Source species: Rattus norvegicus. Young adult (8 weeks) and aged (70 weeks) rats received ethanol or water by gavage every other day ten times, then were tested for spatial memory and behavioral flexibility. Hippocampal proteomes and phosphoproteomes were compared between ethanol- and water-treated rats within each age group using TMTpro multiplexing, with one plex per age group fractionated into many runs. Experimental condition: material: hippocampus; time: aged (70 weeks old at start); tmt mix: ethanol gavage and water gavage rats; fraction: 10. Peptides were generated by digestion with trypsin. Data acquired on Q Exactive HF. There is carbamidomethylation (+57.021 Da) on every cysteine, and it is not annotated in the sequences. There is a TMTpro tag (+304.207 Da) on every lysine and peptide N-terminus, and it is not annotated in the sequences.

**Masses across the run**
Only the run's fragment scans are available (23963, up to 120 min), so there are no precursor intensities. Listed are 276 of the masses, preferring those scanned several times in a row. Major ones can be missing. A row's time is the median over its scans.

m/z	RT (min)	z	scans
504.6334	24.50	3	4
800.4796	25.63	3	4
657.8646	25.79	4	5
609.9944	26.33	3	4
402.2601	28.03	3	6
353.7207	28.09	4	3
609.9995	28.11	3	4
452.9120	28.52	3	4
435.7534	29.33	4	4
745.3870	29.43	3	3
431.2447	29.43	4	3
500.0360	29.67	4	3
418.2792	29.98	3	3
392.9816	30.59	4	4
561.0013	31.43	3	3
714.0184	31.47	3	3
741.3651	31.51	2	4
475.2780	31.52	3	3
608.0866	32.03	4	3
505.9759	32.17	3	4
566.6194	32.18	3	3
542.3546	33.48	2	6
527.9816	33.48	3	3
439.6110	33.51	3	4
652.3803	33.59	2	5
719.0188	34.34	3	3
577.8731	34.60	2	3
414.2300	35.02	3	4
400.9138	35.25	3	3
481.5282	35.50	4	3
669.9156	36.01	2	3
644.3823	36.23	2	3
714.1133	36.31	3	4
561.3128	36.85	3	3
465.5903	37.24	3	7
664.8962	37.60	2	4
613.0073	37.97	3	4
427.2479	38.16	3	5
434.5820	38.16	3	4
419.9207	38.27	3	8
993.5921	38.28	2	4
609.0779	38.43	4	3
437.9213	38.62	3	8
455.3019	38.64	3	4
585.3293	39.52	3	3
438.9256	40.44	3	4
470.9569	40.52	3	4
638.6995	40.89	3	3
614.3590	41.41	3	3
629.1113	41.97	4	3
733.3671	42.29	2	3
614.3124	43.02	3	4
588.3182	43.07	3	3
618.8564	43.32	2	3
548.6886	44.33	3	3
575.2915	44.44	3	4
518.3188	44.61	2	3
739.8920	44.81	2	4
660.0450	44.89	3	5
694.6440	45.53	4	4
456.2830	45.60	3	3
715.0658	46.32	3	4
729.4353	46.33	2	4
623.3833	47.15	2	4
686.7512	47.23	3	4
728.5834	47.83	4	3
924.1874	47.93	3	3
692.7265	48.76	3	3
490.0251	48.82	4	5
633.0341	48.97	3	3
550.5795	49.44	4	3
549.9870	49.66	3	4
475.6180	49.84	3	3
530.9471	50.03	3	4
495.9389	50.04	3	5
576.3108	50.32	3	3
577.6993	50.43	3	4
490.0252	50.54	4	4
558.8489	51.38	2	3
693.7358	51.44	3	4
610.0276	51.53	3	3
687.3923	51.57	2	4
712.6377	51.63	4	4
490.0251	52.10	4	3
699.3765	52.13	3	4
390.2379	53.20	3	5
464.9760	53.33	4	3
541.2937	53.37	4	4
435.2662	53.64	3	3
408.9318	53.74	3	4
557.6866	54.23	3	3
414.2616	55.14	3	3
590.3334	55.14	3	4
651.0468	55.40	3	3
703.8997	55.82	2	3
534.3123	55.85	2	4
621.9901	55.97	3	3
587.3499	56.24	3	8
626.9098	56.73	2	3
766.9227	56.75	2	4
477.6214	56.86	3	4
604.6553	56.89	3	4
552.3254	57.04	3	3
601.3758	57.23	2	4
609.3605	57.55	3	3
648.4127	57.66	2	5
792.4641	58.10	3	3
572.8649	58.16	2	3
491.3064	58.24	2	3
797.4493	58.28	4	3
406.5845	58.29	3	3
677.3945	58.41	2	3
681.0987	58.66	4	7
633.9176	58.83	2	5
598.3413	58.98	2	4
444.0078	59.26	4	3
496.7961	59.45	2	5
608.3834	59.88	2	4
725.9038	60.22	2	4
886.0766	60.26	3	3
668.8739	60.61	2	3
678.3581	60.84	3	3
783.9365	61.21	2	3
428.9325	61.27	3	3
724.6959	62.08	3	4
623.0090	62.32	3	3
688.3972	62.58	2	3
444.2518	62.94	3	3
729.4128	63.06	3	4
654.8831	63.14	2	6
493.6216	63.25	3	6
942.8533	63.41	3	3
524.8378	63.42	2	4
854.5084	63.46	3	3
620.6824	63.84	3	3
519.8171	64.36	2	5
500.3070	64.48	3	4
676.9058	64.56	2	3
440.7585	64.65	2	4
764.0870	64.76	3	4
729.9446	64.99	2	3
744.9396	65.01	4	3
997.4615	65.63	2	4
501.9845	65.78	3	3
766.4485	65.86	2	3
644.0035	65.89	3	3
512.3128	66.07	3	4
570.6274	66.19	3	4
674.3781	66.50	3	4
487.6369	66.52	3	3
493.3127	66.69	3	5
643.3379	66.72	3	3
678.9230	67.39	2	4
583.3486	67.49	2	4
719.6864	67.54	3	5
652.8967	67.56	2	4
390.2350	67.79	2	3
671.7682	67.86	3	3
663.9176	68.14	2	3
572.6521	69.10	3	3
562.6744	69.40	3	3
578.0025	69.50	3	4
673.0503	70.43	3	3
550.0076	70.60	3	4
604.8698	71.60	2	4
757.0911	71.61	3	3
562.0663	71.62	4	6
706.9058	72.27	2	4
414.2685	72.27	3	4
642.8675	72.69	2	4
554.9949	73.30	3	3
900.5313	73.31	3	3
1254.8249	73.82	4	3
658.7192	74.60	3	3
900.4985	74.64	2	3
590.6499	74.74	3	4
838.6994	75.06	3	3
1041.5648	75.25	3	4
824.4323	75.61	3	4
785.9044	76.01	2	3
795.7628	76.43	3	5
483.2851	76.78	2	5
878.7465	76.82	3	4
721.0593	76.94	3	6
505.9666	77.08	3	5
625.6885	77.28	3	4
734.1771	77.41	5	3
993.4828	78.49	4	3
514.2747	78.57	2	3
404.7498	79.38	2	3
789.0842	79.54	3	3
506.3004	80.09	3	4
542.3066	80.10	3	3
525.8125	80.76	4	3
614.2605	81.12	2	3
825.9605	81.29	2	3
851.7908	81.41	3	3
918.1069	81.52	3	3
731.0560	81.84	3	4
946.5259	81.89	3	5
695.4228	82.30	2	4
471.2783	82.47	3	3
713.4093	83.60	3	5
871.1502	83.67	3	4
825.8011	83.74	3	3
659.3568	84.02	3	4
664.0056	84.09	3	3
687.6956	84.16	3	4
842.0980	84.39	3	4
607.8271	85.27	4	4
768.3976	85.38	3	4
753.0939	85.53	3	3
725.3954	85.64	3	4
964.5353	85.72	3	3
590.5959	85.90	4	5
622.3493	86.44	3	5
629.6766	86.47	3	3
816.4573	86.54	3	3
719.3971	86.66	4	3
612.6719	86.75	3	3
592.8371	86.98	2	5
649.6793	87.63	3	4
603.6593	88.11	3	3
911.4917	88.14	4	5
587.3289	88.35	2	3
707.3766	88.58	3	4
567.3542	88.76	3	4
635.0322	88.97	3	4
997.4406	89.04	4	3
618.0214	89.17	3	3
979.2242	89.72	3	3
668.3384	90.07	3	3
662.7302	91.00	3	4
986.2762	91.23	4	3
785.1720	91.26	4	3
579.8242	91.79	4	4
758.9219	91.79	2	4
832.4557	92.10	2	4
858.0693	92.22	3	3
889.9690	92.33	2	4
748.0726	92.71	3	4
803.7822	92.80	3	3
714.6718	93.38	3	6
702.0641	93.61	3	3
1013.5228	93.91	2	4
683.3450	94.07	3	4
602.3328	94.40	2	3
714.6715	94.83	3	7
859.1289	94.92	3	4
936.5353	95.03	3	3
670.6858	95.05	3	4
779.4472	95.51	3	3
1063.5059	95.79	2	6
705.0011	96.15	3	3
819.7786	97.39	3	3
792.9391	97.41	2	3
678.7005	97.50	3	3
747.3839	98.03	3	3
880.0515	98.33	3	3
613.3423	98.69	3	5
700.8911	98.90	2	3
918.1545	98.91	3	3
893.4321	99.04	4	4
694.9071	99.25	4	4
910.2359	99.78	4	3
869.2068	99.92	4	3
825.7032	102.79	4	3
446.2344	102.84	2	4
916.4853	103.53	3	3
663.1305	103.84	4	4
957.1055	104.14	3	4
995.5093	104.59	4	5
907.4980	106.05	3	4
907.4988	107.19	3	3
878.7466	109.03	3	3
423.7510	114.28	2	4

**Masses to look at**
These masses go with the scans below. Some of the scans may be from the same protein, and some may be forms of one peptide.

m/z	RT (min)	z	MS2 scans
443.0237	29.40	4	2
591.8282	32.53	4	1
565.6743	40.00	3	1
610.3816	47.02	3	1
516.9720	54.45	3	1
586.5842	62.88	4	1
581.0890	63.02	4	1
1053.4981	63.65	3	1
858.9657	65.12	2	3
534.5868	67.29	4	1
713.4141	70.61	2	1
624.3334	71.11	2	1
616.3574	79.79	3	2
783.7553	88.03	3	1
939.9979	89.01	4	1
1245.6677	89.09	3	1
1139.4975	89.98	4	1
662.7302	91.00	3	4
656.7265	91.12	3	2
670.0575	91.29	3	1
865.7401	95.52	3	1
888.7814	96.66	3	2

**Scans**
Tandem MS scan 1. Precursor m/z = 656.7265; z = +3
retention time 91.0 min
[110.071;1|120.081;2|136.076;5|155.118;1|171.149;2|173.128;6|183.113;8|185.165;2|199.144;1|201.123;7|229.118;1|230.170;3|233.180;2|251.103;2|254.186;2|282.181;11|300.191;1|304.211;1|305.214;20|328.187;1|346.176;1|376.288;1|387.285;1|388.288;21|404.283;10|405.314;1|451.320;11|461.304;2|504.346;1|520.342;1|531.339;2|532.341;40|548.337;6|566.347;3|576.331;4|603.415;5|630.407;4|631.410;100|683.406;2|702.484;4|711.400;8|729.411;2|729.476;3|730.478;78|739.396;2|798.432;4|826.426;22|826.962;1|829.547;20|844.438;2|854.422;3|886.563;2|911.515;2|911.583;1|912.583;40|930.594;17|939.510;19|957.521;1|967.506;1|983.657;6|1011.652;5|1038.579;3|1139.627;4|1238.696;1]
Shortlist: unknown

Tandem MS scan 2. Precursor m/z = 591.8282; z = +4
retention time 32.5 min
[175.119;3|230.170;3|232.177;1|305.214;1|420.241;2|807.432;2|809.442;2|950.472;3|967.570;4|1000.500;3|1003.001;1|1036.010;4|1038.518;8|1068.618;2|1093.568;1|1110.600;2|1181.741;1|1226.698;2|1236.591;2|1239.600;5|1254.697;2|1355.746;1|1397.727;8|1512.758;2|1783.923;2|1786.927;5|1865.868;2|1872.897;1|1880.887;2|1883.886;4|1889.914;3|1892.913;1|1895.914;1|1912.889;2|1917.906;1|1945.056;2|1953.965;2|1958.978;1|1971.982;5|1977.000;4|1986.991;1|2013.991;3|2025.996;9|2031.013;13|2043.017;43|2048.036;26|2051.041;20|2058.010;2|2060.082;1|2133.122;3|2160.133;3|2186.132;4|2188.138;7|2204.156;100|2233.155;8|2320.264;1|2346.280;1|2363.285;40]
Shortlist:
1) DKDTWTQCNKR | 90%
Source protein: ADAM metallopeptidase domain 22 (Adam22, A0A8I5Y6E8)
Fragment matches:
175.119	y1
305.214	whole tag
420.241	b1
967.570	b3
1068.618	b4
1093.568	y6-NH3
1110.600	y6
1226.698	a5
1254.697	b5
1355.746	b6
1397.727	y8
1512.758	y9
1945.056	y10

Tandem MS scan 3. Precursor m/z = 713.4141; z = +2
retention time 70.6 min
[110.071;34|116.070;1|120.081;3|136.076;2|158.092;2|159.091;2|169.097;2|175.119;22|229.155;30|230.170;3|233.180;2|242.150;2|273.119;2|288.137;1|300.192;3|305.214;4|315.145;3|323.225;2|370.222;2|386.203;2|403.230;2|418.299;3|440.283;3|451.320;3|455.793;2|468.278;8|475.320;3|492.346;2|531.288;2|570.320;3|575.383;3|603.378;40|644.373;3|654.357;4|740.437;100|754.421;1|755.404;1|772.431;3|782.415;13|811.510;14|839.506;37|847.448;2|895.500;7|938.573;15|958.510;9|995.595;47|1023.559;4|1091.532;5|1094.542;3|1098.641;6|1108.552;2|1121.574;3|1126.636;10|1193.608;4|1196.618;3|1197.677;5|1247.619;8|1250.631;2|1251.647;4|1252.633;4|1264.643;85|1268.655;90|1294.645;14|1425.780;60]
Shortlist:
1) LGQHVVGMAPL | 99%
Source protein: Elongation factor Ts, mitochondrial (Tsfm, Q9QYU2)
Fragment matches:
110.071	imm. H
169.097	int(AP)
229.155	y2
288.137	int(VGM)
300.192	y3
305.214	whole tag
418.299	b1
475.320	b2
575.383	a3
603.378	b3
740.437	b4
811.510	a5
839.506	b5
938.573	b6
995.595	b7
1098.641	a8
1126.636	b8
1197.677	b9

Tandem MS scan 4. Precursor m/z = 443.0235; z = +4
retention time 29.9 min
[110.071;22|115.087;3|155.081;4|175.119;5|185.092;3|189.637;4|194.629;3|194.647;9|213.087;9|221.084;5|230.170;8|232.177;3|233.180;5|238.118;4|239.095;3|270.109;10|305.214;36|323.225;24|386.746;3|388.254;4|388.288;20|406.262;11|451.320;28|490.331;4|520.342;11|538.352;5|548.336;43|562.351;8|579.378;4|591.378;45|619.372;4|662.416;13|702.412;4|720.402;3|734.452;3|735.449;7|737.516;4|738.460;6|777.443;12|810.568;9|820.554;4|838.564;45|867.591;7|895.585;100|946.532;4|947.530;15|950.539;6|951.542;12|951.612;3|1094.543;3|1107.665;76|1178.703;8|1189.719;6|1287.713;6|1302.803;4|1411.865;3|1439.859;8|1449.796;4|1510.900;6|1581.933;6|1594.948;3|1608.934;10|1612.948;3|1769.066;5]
Shortlist:
1) TKGPDAAS[Dehydrated]K | 80%
Source protein: 26S proteasome regulatory subunit 4 (Psmc1, P62193), if the peptide is right
Fragment matches:
155.081	int(GP)
185.092	int(PD-CO)
213.087	int(PD)
270.109	int(GPD)
305.214	whole tag
406.262	b1
451.320	y1
490.331	int(KG)
520.342	y2
591.378	y3
662.416	y4
702.412	int(KGPD)
777.443	y5
810.568	a2
820.554	b2-H2O
838.564	b2
867.591	a3
895.585	b3
1107.665	b5
1178.703	b6
1769.066	parent

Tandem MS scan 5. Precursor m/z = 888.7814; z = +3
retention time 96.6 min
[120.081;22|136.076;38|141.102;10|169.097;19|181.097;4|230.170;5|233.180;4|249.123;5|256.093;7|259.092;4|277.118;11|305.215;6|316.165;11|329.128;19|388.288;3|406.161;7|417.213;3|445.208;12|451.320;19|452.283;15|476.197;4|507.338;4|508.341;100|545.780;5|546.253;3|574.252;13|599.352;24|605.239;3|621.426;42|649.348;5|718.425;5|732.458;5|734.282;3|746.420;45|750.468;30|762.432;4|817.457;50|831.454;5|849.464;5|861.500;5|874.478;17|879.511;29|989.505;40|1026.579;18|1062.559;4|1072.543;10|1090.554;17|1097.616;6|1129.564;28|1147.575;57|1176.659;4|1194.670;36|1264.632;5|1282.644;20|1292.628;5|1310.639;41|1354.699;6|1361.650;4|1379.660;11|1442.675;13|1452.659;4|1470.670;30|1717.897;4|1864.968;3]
Shortlist:
1) FFFAGDTGYCPAFEEIGK | 99%
Source protein: N-acyl-phosphatidylethanolamine-hydrolyzing phospholipase D (Napepld, Q769K2)
Fragment matches:
120.081	imm. F
136.076	imm. Y
141.102	int(PA-CO)
169.097	int(PA)
249.123	int(FE-CO)
259.092	int(EE)
277.118	int(FE)
305.215	whole tag
316.165	int(PAF)
329.128	int(CPA)
406.161	int(FEE)
445.208	int(PAFE)
451.320	y1
452.283	b1
476.197	int(CPAF)
508.341	y2
574.252	int(PAFEE)
599.352	b2
621.426	y3
718.425	a3
732.458	y4-H2O
746.420	b3
750.468	y4
817.457	b4
861.500	y5-H2O
874.478	b5
879.511	y5
989.505	b6
1026.579	y6
1062.559	a7
1072.543	b7-H2O
1090.554	b7
1097.616	y7
1129.564	b8-H2O
1147.575	b8
1176.659	y8-H2O
1194.670	y8
1282.644	a9
1292.628	b9-H2O
1310.639	b9
1354.699	y9
1442.675	a10
1452.659	b10-H2O
1470.670	b10

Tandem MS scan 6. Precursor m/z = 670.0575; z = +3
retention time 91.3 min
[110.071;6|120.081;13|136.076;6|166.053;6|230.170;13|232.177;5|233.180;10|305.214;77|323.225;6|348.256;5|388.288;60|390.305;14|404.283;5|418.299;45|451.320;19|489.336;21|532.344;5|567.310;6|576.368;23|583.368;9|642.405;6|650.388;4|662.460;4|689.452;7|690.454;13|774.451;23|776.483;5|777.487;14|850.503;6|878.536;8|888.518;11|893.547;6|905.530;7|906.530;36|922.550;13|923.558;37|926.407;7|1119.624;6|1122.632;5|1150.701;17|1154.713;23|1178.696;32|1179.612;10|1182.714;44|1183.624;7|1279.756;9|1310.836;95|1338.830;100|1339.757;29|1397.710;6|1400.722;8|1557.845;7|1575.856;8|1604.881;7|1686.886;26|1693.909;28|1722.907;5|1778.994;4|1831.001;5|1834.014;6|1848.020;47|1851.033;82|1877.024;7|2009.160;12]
Shortlist: unassigned

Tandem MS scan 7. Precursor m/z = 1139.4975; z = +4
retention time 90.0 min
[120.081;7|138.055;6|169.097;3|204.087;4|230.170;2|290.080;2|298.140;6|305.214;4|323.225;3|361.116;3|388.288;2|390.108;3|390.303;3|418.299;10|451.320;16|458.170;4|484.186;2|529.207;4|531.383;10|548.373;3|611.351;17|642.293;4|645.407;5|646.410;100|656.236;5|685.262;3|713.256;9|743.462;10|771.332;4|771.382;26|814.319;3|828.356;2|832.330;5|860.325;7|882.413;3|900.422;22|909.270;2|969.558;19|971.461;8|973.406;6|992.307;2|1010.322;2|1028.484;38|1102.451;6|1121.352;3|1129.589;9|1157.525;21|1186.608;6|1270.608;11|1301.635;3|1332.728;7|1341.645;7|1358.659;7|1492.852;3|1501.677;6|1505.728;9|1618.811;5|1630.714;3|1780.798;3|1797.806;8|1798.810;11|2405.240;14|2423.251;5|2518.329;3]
Shortlist:
1) LLDPPECGN[Deamidated]GFIETGEECDCGTPAECALEGAECCK | 99%
Source protein: ADAM metallopeptidase domain 22 (Adam22, A0A8I5Y6E8)
Fragment matches:
120.081	imm. F
169.097	int(PA)
290.080	int(EC)
298.140	int(PAE)
305.214	whole tag
361.116	int(AEC)
390.108	int(CGN[Deamidated]G)
390.303	a1
418.299	b1
451.320	y1
458.170	int(PAEC)
484.186	int(PPEC)
529.207	int(PAECA)
531.383	b2
611.351	y2
642.293	int(PAECAL)
646.410	b3
656.236	int(PPECGN[Deamidated])
743.462	b4
771.382	y3
882.413	y4-H2O
900.422	y4
969.558	b6
971.461	y5
1028.484	y6
1129.589	b7
1157.525	y7
1186.608	b8
1270.608	y8
1301.635	b9
1341.645	y9
1358.659	b10
1501.677	y10
1505.728	b11
1618.811	b12
1630.714	y11
1780.798	y13-H2O
1798.810	y13

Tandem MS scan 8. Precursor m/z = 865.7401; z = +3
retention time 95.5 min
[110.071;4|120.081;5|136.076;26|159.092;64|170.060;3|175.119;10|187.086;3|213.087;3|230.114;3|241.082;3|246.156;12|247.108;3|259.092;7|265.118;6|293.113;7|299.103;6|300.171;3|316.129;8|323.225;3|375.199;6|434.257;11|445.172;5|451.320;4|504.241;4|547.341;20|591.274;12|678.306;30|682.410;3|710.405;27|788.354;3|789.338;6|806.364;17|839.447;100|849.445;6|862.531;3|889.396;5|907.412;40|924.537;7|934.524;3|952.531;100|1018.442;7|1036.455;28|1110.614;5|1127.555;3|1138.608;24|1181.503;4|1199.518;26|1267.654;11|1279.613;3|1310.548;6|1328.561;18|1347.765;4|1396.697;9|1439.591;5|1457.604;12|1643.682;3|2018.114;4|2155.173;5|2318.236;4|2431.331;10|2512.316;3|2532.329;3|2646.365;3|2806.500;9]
Shortlist:
1) ELYELWEEYETQSSEEAR | 99%
Source protein: 5'-deoxynucleotidase HDDC2 (Hddc2, A0ABK0L4Q4)
Fragment matches:
136.076	imm. Y
159.092	imm. W
175.119	y1
230.114	int(TQ)
241.082	int(EE-H2O)
246.156	y2
259.092	int(EE)
265.118	int(YE-CO)
293.113	int(YE)
300.171	int(LW)
316.129	int(WE)
375.199	y3
434.257	b1
445.172	int(WEE)
504.241	y4
547.341	b2
591.274	y5
678.306	y6
682.410	a3
710.405	b3
788.354	y7-H2O
789.338	y7-NH3
806.364	y7
839.447	b4
889.396	y8-H2O
907.412	y8
924.537	a5
934.524	b5-H2O
952.531	b5
1018.442	y9-H2O
1036.455	y9
1110.614	a6
1138.608	b6
1181.503	y10-H2O
1199.518	y10
1267.654	b7
1310.548	y11-H2O
1328.561	y11
1396.697	b8
1439.591	y12-H2O
1457.604	y12
1643.682	y13

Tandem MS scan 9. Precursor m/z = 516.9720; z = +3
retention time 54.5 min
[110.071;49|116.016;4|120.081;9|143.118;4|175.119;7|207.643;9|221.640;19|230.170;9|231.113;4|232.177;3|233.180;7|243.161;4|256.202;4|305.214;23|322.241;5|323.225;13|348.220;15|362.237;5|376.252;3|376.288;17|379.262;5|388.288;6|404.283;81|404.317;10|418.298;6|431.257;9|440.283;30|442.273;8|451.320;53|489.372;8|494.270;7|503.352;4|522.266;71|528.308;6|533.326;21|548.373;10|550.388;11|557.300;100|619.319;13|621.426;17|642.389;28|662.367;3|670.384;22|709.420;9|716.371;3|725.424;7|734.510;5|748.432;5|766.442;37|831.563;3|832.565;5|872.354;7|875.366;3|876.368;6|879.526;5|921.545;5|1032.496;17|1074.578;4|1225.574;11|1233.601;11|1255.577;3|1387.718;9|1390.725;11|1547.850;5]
Shortlist:
1) HDIIGE[Dehydrated]FK | 85%
Source protein: Synaptotagmin-1 (Syt1, P21707)
Fragment matches:
110.071	imm. H
120.081	imm. F
221.640	b1 2+
305.214	whole tag
431.257	y5-H2O 2+
442.273	b1
451.320	y1
557.300	b2
642.389	a3
670.384	b3
709.420	y3
748.432	y4-H2O
766.442	y4
879.526	y5

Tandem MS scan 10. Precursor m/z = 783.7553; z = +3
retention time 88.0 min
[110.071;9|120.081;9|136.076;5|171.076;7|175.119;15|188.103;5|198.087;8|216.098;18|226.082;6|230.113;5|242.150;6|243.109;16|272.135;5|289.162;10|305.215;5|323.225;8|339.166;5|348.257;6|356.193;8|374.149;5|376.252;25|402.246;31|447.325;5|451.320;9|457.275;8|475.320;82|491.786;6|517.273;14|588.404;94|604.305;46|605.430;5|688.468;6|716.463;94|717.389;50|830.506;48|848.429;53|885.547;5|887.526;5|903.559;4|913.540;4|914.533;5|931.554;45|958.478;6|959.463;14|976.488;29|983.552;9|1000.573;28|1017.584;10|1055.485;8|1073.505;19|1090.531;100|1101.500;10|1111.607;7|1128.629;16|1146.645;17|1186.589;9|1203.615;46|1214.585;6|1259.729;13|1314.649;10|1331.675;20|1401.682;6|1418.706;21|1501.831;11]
Shortlist:
1) AVLQNTSQINQMLSDLNR | 99%
Source protein: DNA-binding protein RFX2 (Rfx2, B2GV50)
Fragment matches:
175.119	y1
188.103	int(NT-CO)
198.087	int(NT-H2O)
216.098	int(NT)
242.150	int(LQ)
243.109	int(QN)
272.135	y2-NH3
289.162	y2
305.215	whole tag
348.257	a1
356.193	int(LQN)
374.149	int(NQM)
376.252	b1
402.246	y3
447.325	a2
475.320	b2
517.273	y4
588.404	b3
604.305	y5
688.468	a4
716.463	b4
717.389	y6
830.506	b5
848.429	y7
903.559	a6
913.540	b6-H2O
914.533	b6-NH3
931.554	b6
958.478	y8-H2O
959.463	y8-NH3
976.488	y8
1000.573	b7-H2O
1073.505	y9-NH3
1090.531	y9
1128.629	b8-H2O
1146.645	b8
1186.589	y10-NH3
1203.615	y10
1259.729	b9
1314.649	y11-NH3
1331.675	y11
1401.682	y12-NH3
1418.706	y12
1501.831	b11

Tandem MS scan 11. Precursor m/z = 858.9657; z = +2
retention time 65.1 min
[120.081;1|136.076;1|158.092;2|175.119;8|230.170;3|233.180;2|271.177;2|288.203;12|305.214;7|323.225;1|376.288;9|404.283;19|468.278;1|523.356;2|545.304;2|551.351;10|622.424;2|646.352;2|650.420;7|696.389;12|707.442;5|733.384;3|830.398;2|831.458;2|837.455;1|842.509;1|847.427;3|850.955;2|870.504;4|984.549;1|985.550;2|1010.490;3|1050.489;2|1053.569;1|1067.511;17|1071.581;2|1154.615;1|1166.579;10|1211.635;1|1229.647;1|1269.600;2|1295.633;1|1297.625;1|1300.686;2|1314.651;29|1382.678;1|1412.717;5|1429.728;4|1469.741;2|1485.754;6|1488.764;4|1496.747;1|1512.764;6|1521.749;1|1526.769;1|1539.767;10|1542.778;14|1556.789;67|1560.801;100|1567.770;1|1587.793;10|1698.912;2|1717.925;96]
Shortlist:
1) VFVGYNSTGAELR | 99%
Source protein: Synaptotagmin-1 (Syt1, P21707)
Fragment matches:
120.081	imm. F
136.076	imm. Y
158.092	y1-NH3
175.119	y1
271.177	y2-NH3
288.203	y2
305.214	whole tag
376.288	a1
404.283	b1
523.356	a2
545.304	y5
551.351	b2
622.424	a3
646.352	y6
650.420	b3
707.442	b4
733.384	y7
830.398	y8-NH3
842.509	a5
847.427	y8
870.504	b5
984.549	b6
985.550	b6 isotope
1010.490	y9
1050.489	y10-NH3
1053.569	b7-H2O
1067.511	y10
1071.581	b7
1154.615	b8-H2O
1166.579	y11
1211.635	b9-H2O
1229.647	b9
1295.633	y12-H2O
1300.686	b10
1429.728	b11

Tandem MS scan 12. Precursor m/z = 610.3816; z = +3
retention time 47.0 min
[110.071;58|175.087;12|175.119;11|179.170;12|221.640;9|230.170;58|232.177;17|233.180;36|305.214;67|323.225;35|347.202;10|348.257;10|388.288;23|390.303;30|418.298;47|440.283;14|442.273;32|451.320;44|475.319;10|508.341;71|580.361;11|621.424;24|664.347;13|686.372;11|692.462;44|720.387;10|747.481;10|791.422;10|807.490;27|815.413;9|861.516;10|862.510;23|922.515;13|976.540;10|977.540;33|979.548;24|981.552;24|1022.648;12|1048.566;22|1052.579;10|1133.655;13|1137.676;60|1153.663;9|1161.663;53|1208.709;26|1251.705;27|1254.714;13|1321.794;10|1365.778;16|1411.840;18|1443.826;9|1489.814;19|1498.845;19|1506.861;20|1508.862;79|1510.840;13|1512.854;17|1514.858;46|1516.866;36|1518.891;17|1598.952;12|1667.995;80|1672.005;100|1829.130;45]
Shortlist:
1) IGKN[Deamidated]DAIGK | 99%
Source protein: Synaptotagmin-1 (Syt1, P21707)
Fragment matches:
305.214	whole tag
390.303	a1
418.298	b1
451.320	y1
475.319	b2
508.341	y2
621.424	y3
692.462	y4
720.387	int(GKN[Deamidated]D)
807.490	y5
922.515	y6
1022.648	b4
1137.676	b5
1208.709	b6
1321.794	b7
1411.840	y8
1829.130	parent

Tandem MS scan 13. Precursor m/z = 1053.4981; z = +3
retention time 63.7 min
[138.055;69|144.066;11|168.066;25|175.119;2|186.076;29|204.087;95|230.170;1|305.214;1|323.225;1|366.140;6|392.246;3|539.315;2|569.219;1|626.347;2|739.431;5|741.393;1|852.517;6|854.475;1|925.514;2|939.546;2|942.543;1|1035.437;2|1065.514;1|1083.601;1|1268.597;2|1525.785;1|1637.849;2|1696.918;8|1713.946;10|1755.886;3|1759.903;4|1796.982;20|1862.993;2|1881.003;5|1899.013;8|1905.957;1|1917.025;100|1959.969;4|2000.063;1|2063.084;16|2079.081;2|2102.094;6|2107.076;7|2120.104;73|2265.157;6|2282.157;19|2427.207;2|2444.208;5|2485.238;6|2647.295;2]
Shortlist:
1) SFSLISGSIN[Glycan:HexNAc4Hex3Fuc1]QTR | 90%
Source protein: Nidogen-2 (Nid2, B5DFC9)
Fragment matches:
138.055	ox HexNAc fragment
144.066	ox HexNAc fragment
168.066	ox HexNAc-2H2O
175.119	y1
186.076	ox HexNAc-H2O
204.087	ox HexNAc
305.214	whole tag
366.140	ox HexHexNAc
392.246	b1
539.315	b2
626.347	b3
739.431	b4
852.517	b5
939.546	b6
1083.601	b8
1713.946	Y0
1917.025	Y1
2063.084	Y1+Fuc
2120.104	Y2
2282.157	Y3
2444.208	Y4

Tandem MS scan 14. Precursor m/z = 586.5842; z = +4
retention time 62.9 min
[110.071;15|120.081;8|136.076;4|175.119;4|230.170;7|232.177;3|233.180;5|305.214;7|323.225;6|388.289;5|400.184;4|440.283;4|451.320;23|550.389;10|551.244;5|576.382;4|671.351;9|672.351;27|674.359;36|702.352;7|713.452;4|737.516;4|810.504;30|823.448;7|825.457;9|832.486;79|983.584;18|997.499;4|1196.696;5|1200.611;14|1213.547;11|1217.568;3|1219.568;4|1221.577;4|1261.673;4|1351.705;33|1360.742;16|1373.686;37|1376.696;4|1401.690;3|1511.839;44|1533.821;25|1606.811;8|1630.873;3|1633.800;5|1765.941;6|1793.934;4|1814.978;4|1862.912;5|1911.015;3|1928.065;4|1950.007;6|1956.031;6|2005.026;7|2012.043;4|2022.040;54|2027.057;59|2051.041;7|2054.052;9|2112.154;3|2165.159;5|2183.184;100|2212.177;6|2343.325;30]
Shortlist:
1) KMDVGGLSDPYVK with a sodium ion in place of a proton (+21.982 Da); the site is not settled | 90%
Source protein: Synaptotagmin-1 (Syt1, P21707) (or a close relative)
Fragment matches:
136.076	imm. Y
305.214	whole tag
451.320	y1
550.389	y2
713.452	y3
737.516	b1
810.504	y4
983.584	b3
1196.696	b6
1261.673	y9
1360.742	y10
1533.821	b9
1606.811	y12
1630.873	b10
1765.941	a11
1793.934	b11
2343.325	parent

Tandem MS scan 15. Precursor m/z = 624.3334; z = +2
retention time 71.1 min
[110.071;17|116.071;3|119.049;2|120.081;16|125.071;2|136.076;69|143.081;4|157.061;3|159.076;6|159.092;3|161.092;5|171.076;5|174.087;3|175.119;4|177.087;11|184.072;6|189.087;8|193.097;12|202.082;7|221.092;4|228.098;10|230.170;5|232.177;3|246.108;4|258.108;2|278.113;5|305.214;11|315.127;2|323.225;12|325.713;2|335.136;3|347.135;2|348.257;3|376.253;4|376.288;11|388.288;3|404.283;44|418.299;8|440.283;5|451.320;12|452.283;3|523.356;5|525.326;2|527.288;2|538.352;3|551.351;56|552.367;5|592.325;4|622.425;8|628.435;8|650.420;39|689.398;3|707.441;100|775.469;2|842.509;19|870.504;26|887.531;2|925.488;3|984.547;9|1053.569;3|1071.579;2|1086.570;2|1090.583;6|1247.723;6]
Against scan 11, the neutral mass is about 469.26 Da lighter. Shared peaks include that scan's b1, b2, b3, b4, b5, b6 and b7. Shifted by that mass: that scan's y6 to 177.087 (y2 here).
Shortlist:
1) VFVGYNSTG | 99%
Source protein: Synaptotagmin-1 (Syt1, P21707)
Fragment matches:
120.081	imm. F
136.076	imm. Y
159.076	y2-H2O
161.092	int(ST-CO)
171.076	int(ST-H2O)
174.087	int(NS-CO)
177.087	y2
184.072	int(NS-H2O)
189.087	int(ST)
193.097	int(GY-CO)
202.082	int(NS)
221.092	int(GY)
246.108	y3-H2O
278.113	int(YN)
305.214	whole tag
335.136	int(GYN)
376.288	a1
404.283	b1
523.356	a2
551.351	b2
622.425	a3
650.420	b3
707.441	b4
842.509	a5
870.504	b5
984.547	b6
1053.569	b7-H2O
1071.579	b7

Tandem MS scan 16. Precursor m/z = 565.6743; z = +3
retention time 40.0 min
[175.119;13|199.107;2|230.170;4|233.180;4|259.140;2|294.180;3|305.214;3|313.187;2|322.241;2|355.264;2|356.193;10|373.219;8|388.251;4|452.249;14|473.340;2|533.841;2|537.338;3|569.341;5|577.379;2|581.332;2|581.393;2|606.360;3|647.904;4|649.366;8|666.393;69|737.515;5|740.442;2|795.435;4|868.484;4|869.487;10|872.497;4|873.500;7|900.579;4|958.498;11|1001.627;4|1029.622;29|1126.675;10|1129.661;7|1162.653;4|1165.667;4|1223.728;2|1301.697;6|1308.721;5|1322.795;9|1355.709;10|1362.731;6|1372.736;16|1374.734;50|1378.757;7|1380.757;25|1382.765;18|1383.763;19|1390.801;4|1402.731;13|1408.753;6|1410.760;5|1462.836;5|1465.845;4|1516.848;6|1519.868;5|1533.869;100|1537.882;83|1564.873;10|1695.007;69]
Shortlist:
1) KYEPPVPTR | 99%
Source protein: 26S proteasome regulatory subunit 4 (Psmc1, P62193)
Fragment matches:
175.119	y1
259.140	y2-NH3
294.180	int(PPV)
305.214	whole tag
356.193	y3-NH3
373.219	y3
569.341	y5
649.366	y6-NH3
666.393	y6
737.515	b1
795.435	y7
900.579	b2
958.498	y8
1001.627	a3
1029.622	b3
1126.675	b4
1223.728	b5
1322.795	b6
1695.007	parent

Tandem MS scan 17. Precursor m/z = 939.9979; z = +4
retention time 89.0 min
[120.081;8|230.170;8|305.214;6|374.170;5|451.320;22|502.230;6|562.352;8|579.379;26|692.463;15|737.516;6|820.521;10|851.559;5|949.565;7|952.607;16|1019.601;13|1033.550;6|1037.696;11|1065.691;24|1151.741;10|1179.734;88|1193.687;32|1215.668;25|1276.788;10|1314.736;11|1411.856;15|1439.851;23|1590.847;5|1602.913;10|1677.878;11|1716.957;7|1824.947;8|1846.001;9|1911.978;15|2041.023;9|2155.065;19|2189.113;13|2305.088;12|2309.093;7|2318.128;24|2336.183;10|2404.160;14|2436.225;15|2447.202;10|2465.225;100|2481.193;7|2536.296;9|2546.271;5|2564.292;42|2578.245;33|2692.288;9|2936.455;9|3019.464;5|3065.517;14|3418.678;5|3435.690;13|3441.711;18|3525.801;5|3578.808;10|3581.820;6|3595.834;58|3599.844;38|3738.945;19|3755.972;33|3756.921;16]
Shortlist:
1) KNTLNPYYNESFSFEVPFEQIQK with a sodium ion in place of a proton (+21.982 Da); the site is not settled | 90%
Source protein: Synaptotagmin-1 (Syt1, P21707)
Fragment matches:
120.081	imm. F
305.214	whole tag
374.170	int(PFE)
451.320	y1
502.230	int(PFEQ)
562.352	y2-NH3
579.379	y2
692.463	y3
737.516	b1
820.521	y4
851.559	b2
949.565	y5
952.607	b3
1037.696	a4
1065.691	b4
1151.741	a5
1179.734	b5
1193.687	y7
1276.788	b6
1411.856	a7
1439.851	b7
1590.847	y10
1602.913	b8
1677.878	y11
1716.957	b9
1824.947	y12
1846.001	b10
1911.978	y13
2041.023	y14
2155.065	y15
2318.128	y16
2447.202	b15-H2O
2465.225	b15
2481.193	y17
2536.296	a16
2546.271	b16-H2O
2564.292	b16
2578.245	y18
2692.288	y19
3065.517	b20

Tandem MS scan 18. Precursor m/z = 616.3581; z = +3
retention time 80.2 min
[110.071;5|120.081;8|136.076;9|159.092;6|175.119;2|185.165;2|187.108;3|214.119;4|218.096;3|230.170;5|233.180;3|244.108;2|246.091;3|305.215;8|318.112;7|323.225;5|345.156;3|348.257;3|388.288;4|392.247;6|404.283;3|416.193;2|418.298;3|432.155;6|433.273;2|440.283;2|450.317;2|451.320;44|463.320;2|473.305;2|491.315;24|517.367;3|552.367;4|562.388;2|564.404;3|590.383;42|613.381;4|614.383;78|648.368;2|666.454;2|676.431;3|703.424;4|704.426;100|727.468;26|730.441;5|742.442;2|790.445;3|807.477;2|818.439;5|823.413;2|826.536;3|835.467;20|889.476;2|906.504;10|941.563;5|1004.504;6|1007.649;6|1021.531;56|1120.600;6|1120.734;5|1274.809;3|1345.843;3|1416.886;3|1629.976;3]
Shortlist:
1) SVVNMADVIYK | 99%
Source protein: ADAM metallopeptidase domain 22 (Adam22, A0A8I5Y6E8)
Fragment matches:
136.076	imm. Y
214.119	int(VN)
218.096	int(NM-CO)
246.091	int(NM)
305.215	whole tag
318.112	int(MAD)
392.247	b1
416.193	int(VNMA)
432.155	int(NMAD)
451.320	y1
463.320	a2
473.305	b2-H2O
491.315	b2
562.388	a3
590.383	b3
614.383	y2
676.431	a4
704.426	b4
727.468	y3
807.477	a5
818.439	b5-NH3
826.536	y4
835.467	b5
889.476	b6-NH3
906.504	b6
941.563	y5
1004.504	b7-NH3
1021.531	b7
1120.600	b8

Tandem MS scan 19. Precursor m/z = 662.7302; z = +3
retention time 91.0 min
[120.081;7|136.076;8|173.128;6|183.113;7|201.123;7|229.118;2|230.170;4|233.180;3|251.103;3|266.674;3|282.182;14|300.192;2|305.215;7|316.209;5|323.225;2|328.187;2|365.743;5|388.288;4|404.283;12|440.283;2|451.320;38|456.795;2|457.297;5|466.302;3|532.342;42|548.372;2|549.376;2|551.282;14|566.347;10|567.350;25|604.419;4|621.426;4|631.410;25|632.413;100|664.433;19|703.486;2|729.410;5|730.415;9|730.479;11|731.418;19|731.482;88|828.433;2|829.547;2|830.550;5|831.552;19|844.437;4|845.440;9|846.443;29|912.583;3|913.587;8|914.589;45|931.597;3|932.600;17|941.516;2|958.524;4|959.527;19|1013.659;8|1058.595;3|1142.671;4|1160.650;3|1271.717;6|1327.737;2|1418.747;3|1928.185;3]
Shortlist:
1) VQVVVTVLDYDK | 99%
Source protein: Synaptotagmin-1 (Syt1, P21707) (or a close relative)
Fragment matches:
136.076	imm. Y
282.182	int(VVT-H2O)
300.192	int(VVT)
305.215	whole tag
328.187	int(VLD)
404.283	b1
451.320	y1
532.342	b2
566.347	y2
631.410	b3
729.410	y3
730.479	b4
829.547	b5
844.437	y4
912.583	b6-H2O

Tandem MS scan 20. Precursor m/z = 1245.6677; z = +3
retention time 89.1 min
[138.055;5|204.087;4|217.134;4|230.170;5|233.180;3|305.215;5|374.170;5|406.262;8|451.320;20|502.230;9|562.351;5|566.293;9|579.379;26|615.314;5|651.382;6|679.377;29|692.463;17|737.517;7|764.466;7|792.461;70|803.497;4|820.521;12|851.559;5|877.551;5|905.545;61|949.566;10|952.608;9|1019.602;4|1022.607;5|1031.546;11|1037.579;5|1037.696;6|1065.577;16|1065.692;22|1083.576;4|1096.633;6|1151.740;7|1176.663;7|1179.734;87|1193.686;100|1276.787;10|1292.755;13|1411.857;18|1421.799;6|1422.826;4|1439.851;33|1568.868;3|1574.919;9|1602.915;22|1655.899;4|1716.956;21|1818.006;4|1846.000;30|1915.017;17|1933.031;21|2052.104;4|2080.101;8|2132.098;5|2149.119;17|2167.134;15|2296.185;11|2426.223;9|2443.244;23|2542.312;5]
Relative to scan 17, this peptide measures about 21.98 Da lighter. The peaks in common include scan 17's b9, b10, y1, y2, y3, y4, y5 and y7. Moved by the same mass: scan 17's b15 to 2443.244, b16 to 2542.312, y10 to 1568.868, y11 to 1655.899.
Shortlist:
1) KNTLNPYYNESFSFEVPFEQIQK | 99%
Source protein: Synaptotagmin-1 (Syt1, P21707)
Fragment matches:
305.215	whole tag
374.170	int(PFE)
451.320	y1
502.230	int(PFEQ)
562.351	y2-NH3
579.379	y2
615.314	int(PFEQI)
692.463	y3
737.517	b1
803.497	y4-NH3
820.521	y4
851.559	b2
949.566	y5
952.608	b3
1031.546	b12-H2O 2+
1037.696	a4
1065.692	b4
1096.633	y6
1151.740	a5
1176.663	y7-NH3
1179.734	b5
1193.686	y7
1276.787	b6
1292.755	y8
1411.857	a7
1421.799	y9
1422.826	b7-NH3
1439.851	b7
1568.868	y10
1574.919	a8
1602.915	b8
1655.899	y11
1716.956	b9
1818.006	a10
1846.000	b10
1915.017	b11-H2O
1933.031	b11
2052.104	a12
2080.101	b12
2149.119	b13-H2O
2167.134	b13
2426.223	b15-NH3
2443.244	b15
2542.312	b16

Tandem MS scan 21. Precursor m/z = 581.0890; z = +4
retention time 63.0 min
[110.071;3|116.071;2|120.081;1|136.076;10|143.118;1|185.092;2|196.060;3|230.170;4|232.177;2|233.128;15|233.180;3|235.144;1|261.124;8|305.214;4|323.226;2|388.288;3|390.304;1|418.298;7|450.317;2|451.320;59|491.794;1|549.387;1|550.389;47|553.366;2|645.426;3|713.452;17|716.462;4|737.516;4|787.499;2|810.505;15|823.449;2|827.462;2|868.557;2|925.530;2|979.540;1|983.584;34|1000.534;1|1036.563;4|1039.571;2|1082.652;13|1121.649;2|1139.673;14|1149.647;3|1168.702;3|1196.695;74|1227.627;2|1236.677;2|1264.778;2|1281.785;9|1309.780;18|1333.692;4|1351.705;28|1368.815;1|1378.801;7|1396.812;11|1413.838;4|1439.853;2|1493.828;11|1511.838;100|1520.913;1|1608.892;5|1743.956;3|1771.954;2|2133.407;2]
Compared with scan 14, this peptide measures about 21.98 Da lighter. The peaks in common include scan 14's b1, b3, b6, y1, y2, y3 and y4. Moved by the same mass: that scan's b9 to 1511.838, b10 to 1608.892, b11 to 1771.954.
Shortlist:
1) KMDVGGLSDPYVK | 99%
Source protein: Synaptotagmin-1 (Syt1, P21707) (or a close relative)
Fragment matches:
136.076	imm. Y
233.128	int(PY-CO)
261.124	int(PY)
305.214	whole tag
451.320	y1
550.389	y2
713.452	y3
737.516	b1
810.505	y4
868.557	b2
925.530	y5
983.584	b3
1082.652	b4
1139.673	b5
1168.702	a6
1196.695	b6
1281.785	a7
1309.780	b7
1368.815	a8
1378.801	b8-H2O
1396.812	b8
1493.828	b9-H2O
1511.838	b9
1608.892	b10
1743.956	a11
1771.954	b11

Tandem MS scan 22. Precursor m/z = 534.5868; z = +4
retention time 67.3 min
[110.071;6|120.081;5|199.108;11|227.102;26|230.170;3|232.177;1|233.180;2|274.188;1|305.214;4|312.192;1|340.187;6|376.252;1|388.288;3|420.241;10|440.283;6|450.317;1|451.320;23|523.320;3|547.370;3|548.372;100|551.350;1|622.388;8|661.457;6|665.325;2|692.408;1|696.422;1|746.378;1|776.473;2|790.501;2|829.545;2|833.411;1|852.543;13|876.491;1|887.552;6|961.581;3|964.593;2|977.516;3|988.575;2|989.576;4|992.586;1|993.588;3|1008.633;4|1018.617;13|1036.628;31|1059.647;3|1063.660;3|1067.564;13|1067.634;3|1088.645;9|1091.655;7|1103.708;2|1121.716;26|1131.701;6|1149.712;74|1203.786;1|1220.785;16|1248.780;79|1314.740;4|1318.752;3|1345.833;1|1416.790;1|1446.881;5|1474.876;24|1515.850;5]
Shortlist:
1) DKPSLVPELPK | 99%
Source protein: Chondroitin sulfate proteoglycan 5 (Cspg5, Q9ERQ6)
Fragment matches:
199.108	int(PE-CO)
227.102	int(PE)
305.214	whole tag
340.187	int(PEL)
420.241	b1
451.320	y1
548.372	y2
661.457	y3
790.501	y4
852.543	b2
887.552	y5
1008.633	a4
1018.617	b4-H2O
1036.628	b4
1121.716	a5
1131.701	b5-H2O
1149.712	b5
1220.785	a6
1248.780	b6
1345.833	b7
1446.881	a8
1474.876	b8

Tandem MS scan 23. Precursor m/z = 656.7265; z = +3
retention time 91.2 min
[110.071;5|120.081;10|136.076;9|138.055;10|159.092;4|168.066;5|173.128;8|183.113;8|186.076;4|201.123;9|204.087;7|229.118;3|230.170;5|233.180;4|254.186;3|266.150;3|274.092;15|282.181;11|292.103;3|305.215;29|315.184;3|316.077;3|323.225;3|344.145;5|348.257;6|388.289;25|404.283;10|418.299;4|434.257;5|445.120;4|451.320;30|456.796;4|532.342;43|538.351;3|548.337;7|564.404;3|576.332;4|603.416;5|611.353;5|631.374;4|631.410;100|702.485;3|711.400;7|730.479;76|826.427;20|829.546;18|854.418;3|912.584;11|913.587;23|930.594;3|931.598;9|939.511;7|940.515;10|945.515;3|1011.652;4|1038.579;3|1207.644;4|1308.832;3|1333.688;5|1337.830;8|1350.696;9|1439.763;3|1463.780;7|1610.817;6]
Against scan 19, this peptide measures about 18.01 Da lighter. Shared peaks include that scan's b1, b2, b3, b4, b5 and y1. Shifted by that mass: that scan's y2 to 548.337, y3 to 711.400, y4 to 826.427.
Shortlist:
1) VQVVVTVLDYD[Dehydrated]K | 90%
Source protein: Synaptotagmin-1 (Syt1, P21707) (or a close relative)
Fragment matches:
136.076	imm. Y
173.128	int(VT-CO)
183.113	int(VT-H2O)
201.123	int(VT)
229.118	int(LD)
305.215	whole tag
404.283	b1
451.320	y1
532.342	b2
548.337	y2
603.416	a3
631.410	b3
702.485	a4
711.400	y3
730.479	b4
826.427	y4
829.546	b5
912.584	b6-H2O
930.594	b6
939.511	y5
1011.652	b7-H2O
1038.579	y6

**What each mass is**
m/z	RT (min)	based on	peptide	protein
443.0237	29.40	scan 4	TKGPDAAS[Dehydrated]K (uncertain)	Psmc1, if the peptide is right
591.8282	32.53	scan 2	DKDTWTQCNKR	Adam22
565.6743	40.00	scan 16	KYEPPVPTR	Psmc1
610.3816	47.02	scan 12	IGKN[Deamidated]DAIGK	Syt1
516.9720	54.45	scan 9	HDIIGE[Dehydrated]FK	Syt1
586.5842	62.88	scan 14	KMDVGGLSDPYVK + a sodium ion in place of a proton (+21.982 Da) (site open)	Syt1 (or a close relative)
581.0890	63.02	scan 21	KMDVGGLSDPYVK	Syt1 (or a close relative)
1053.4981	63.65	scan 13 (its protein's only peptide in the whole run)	SFSLISGSIN[Glycan:HexNAc4Hex3Fuc1]QTR	Nid2 (rests on one peptide)
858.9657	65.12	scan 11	VFVGYNSTGAELR	Syt1
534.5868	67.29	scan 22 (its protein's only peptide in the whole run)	DKPSLVPELPK	Cspg5 (rests on one peptide)
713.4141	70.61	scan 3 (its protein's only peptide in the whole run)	LGQHVVGMAPL	Tsfm (rests on one peptide)
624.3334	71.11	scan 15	VFVGYNSTG	Syt1
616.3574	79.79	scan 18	SVVNMADVIYK	Adam22
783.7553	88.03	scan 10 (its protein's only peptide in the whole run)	AVLQNTSQINQMLSDLNR	Rfx2 (rests on one peptide)
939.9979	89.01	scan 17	KNTLNPYYNESFSFEVPFEQIQK and a sodium ion in place of a proton (+21.982 Da), position not fixed by the fragments	Syt1
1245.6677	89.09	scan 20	KNTLNPYYNESFSFEVPFEQIQK	Syt1
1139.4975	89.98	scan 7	LLDPPECGN[Deamidated]GFIETGEECDCGTPAECALEGAECCK	Adam22
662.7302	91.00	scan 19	VQVVVTVLDYDK	Syt1 (or a close relative)
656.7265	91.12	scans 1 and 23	VQVVVTVLDYD[Dehydrated]K	Syt1 (or a close relative)
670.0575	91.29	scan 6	unknown	-
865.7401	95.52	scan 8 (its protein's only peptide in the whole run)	ELYELWEEYETQSSEEAR	Hddc2 (rests on one peptide)
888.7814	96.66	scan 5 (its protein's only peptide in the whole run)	FFFAGDTGYCPAFEEIGK	Napepld (rests on one peptide)

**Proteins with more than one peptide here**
- Scans 2, 7 and 18: 3 peptides of ADAM metallopeptidase domain 22 (Adam22, A0A8I5Y6E8). These scans cover residues 265-275, 438-472 and 583-593 of its 967 residues.
- Scans 9, 11, 12, 14, 15, 17, 19, 20, 21 and 23: 7 peptides of Synaptotagmin-1 (Syt1, P21707). These scans cover residues 237-244, 301-313 and 332-388 of its 421 residues. 2 of the peptides could also come from a close relative.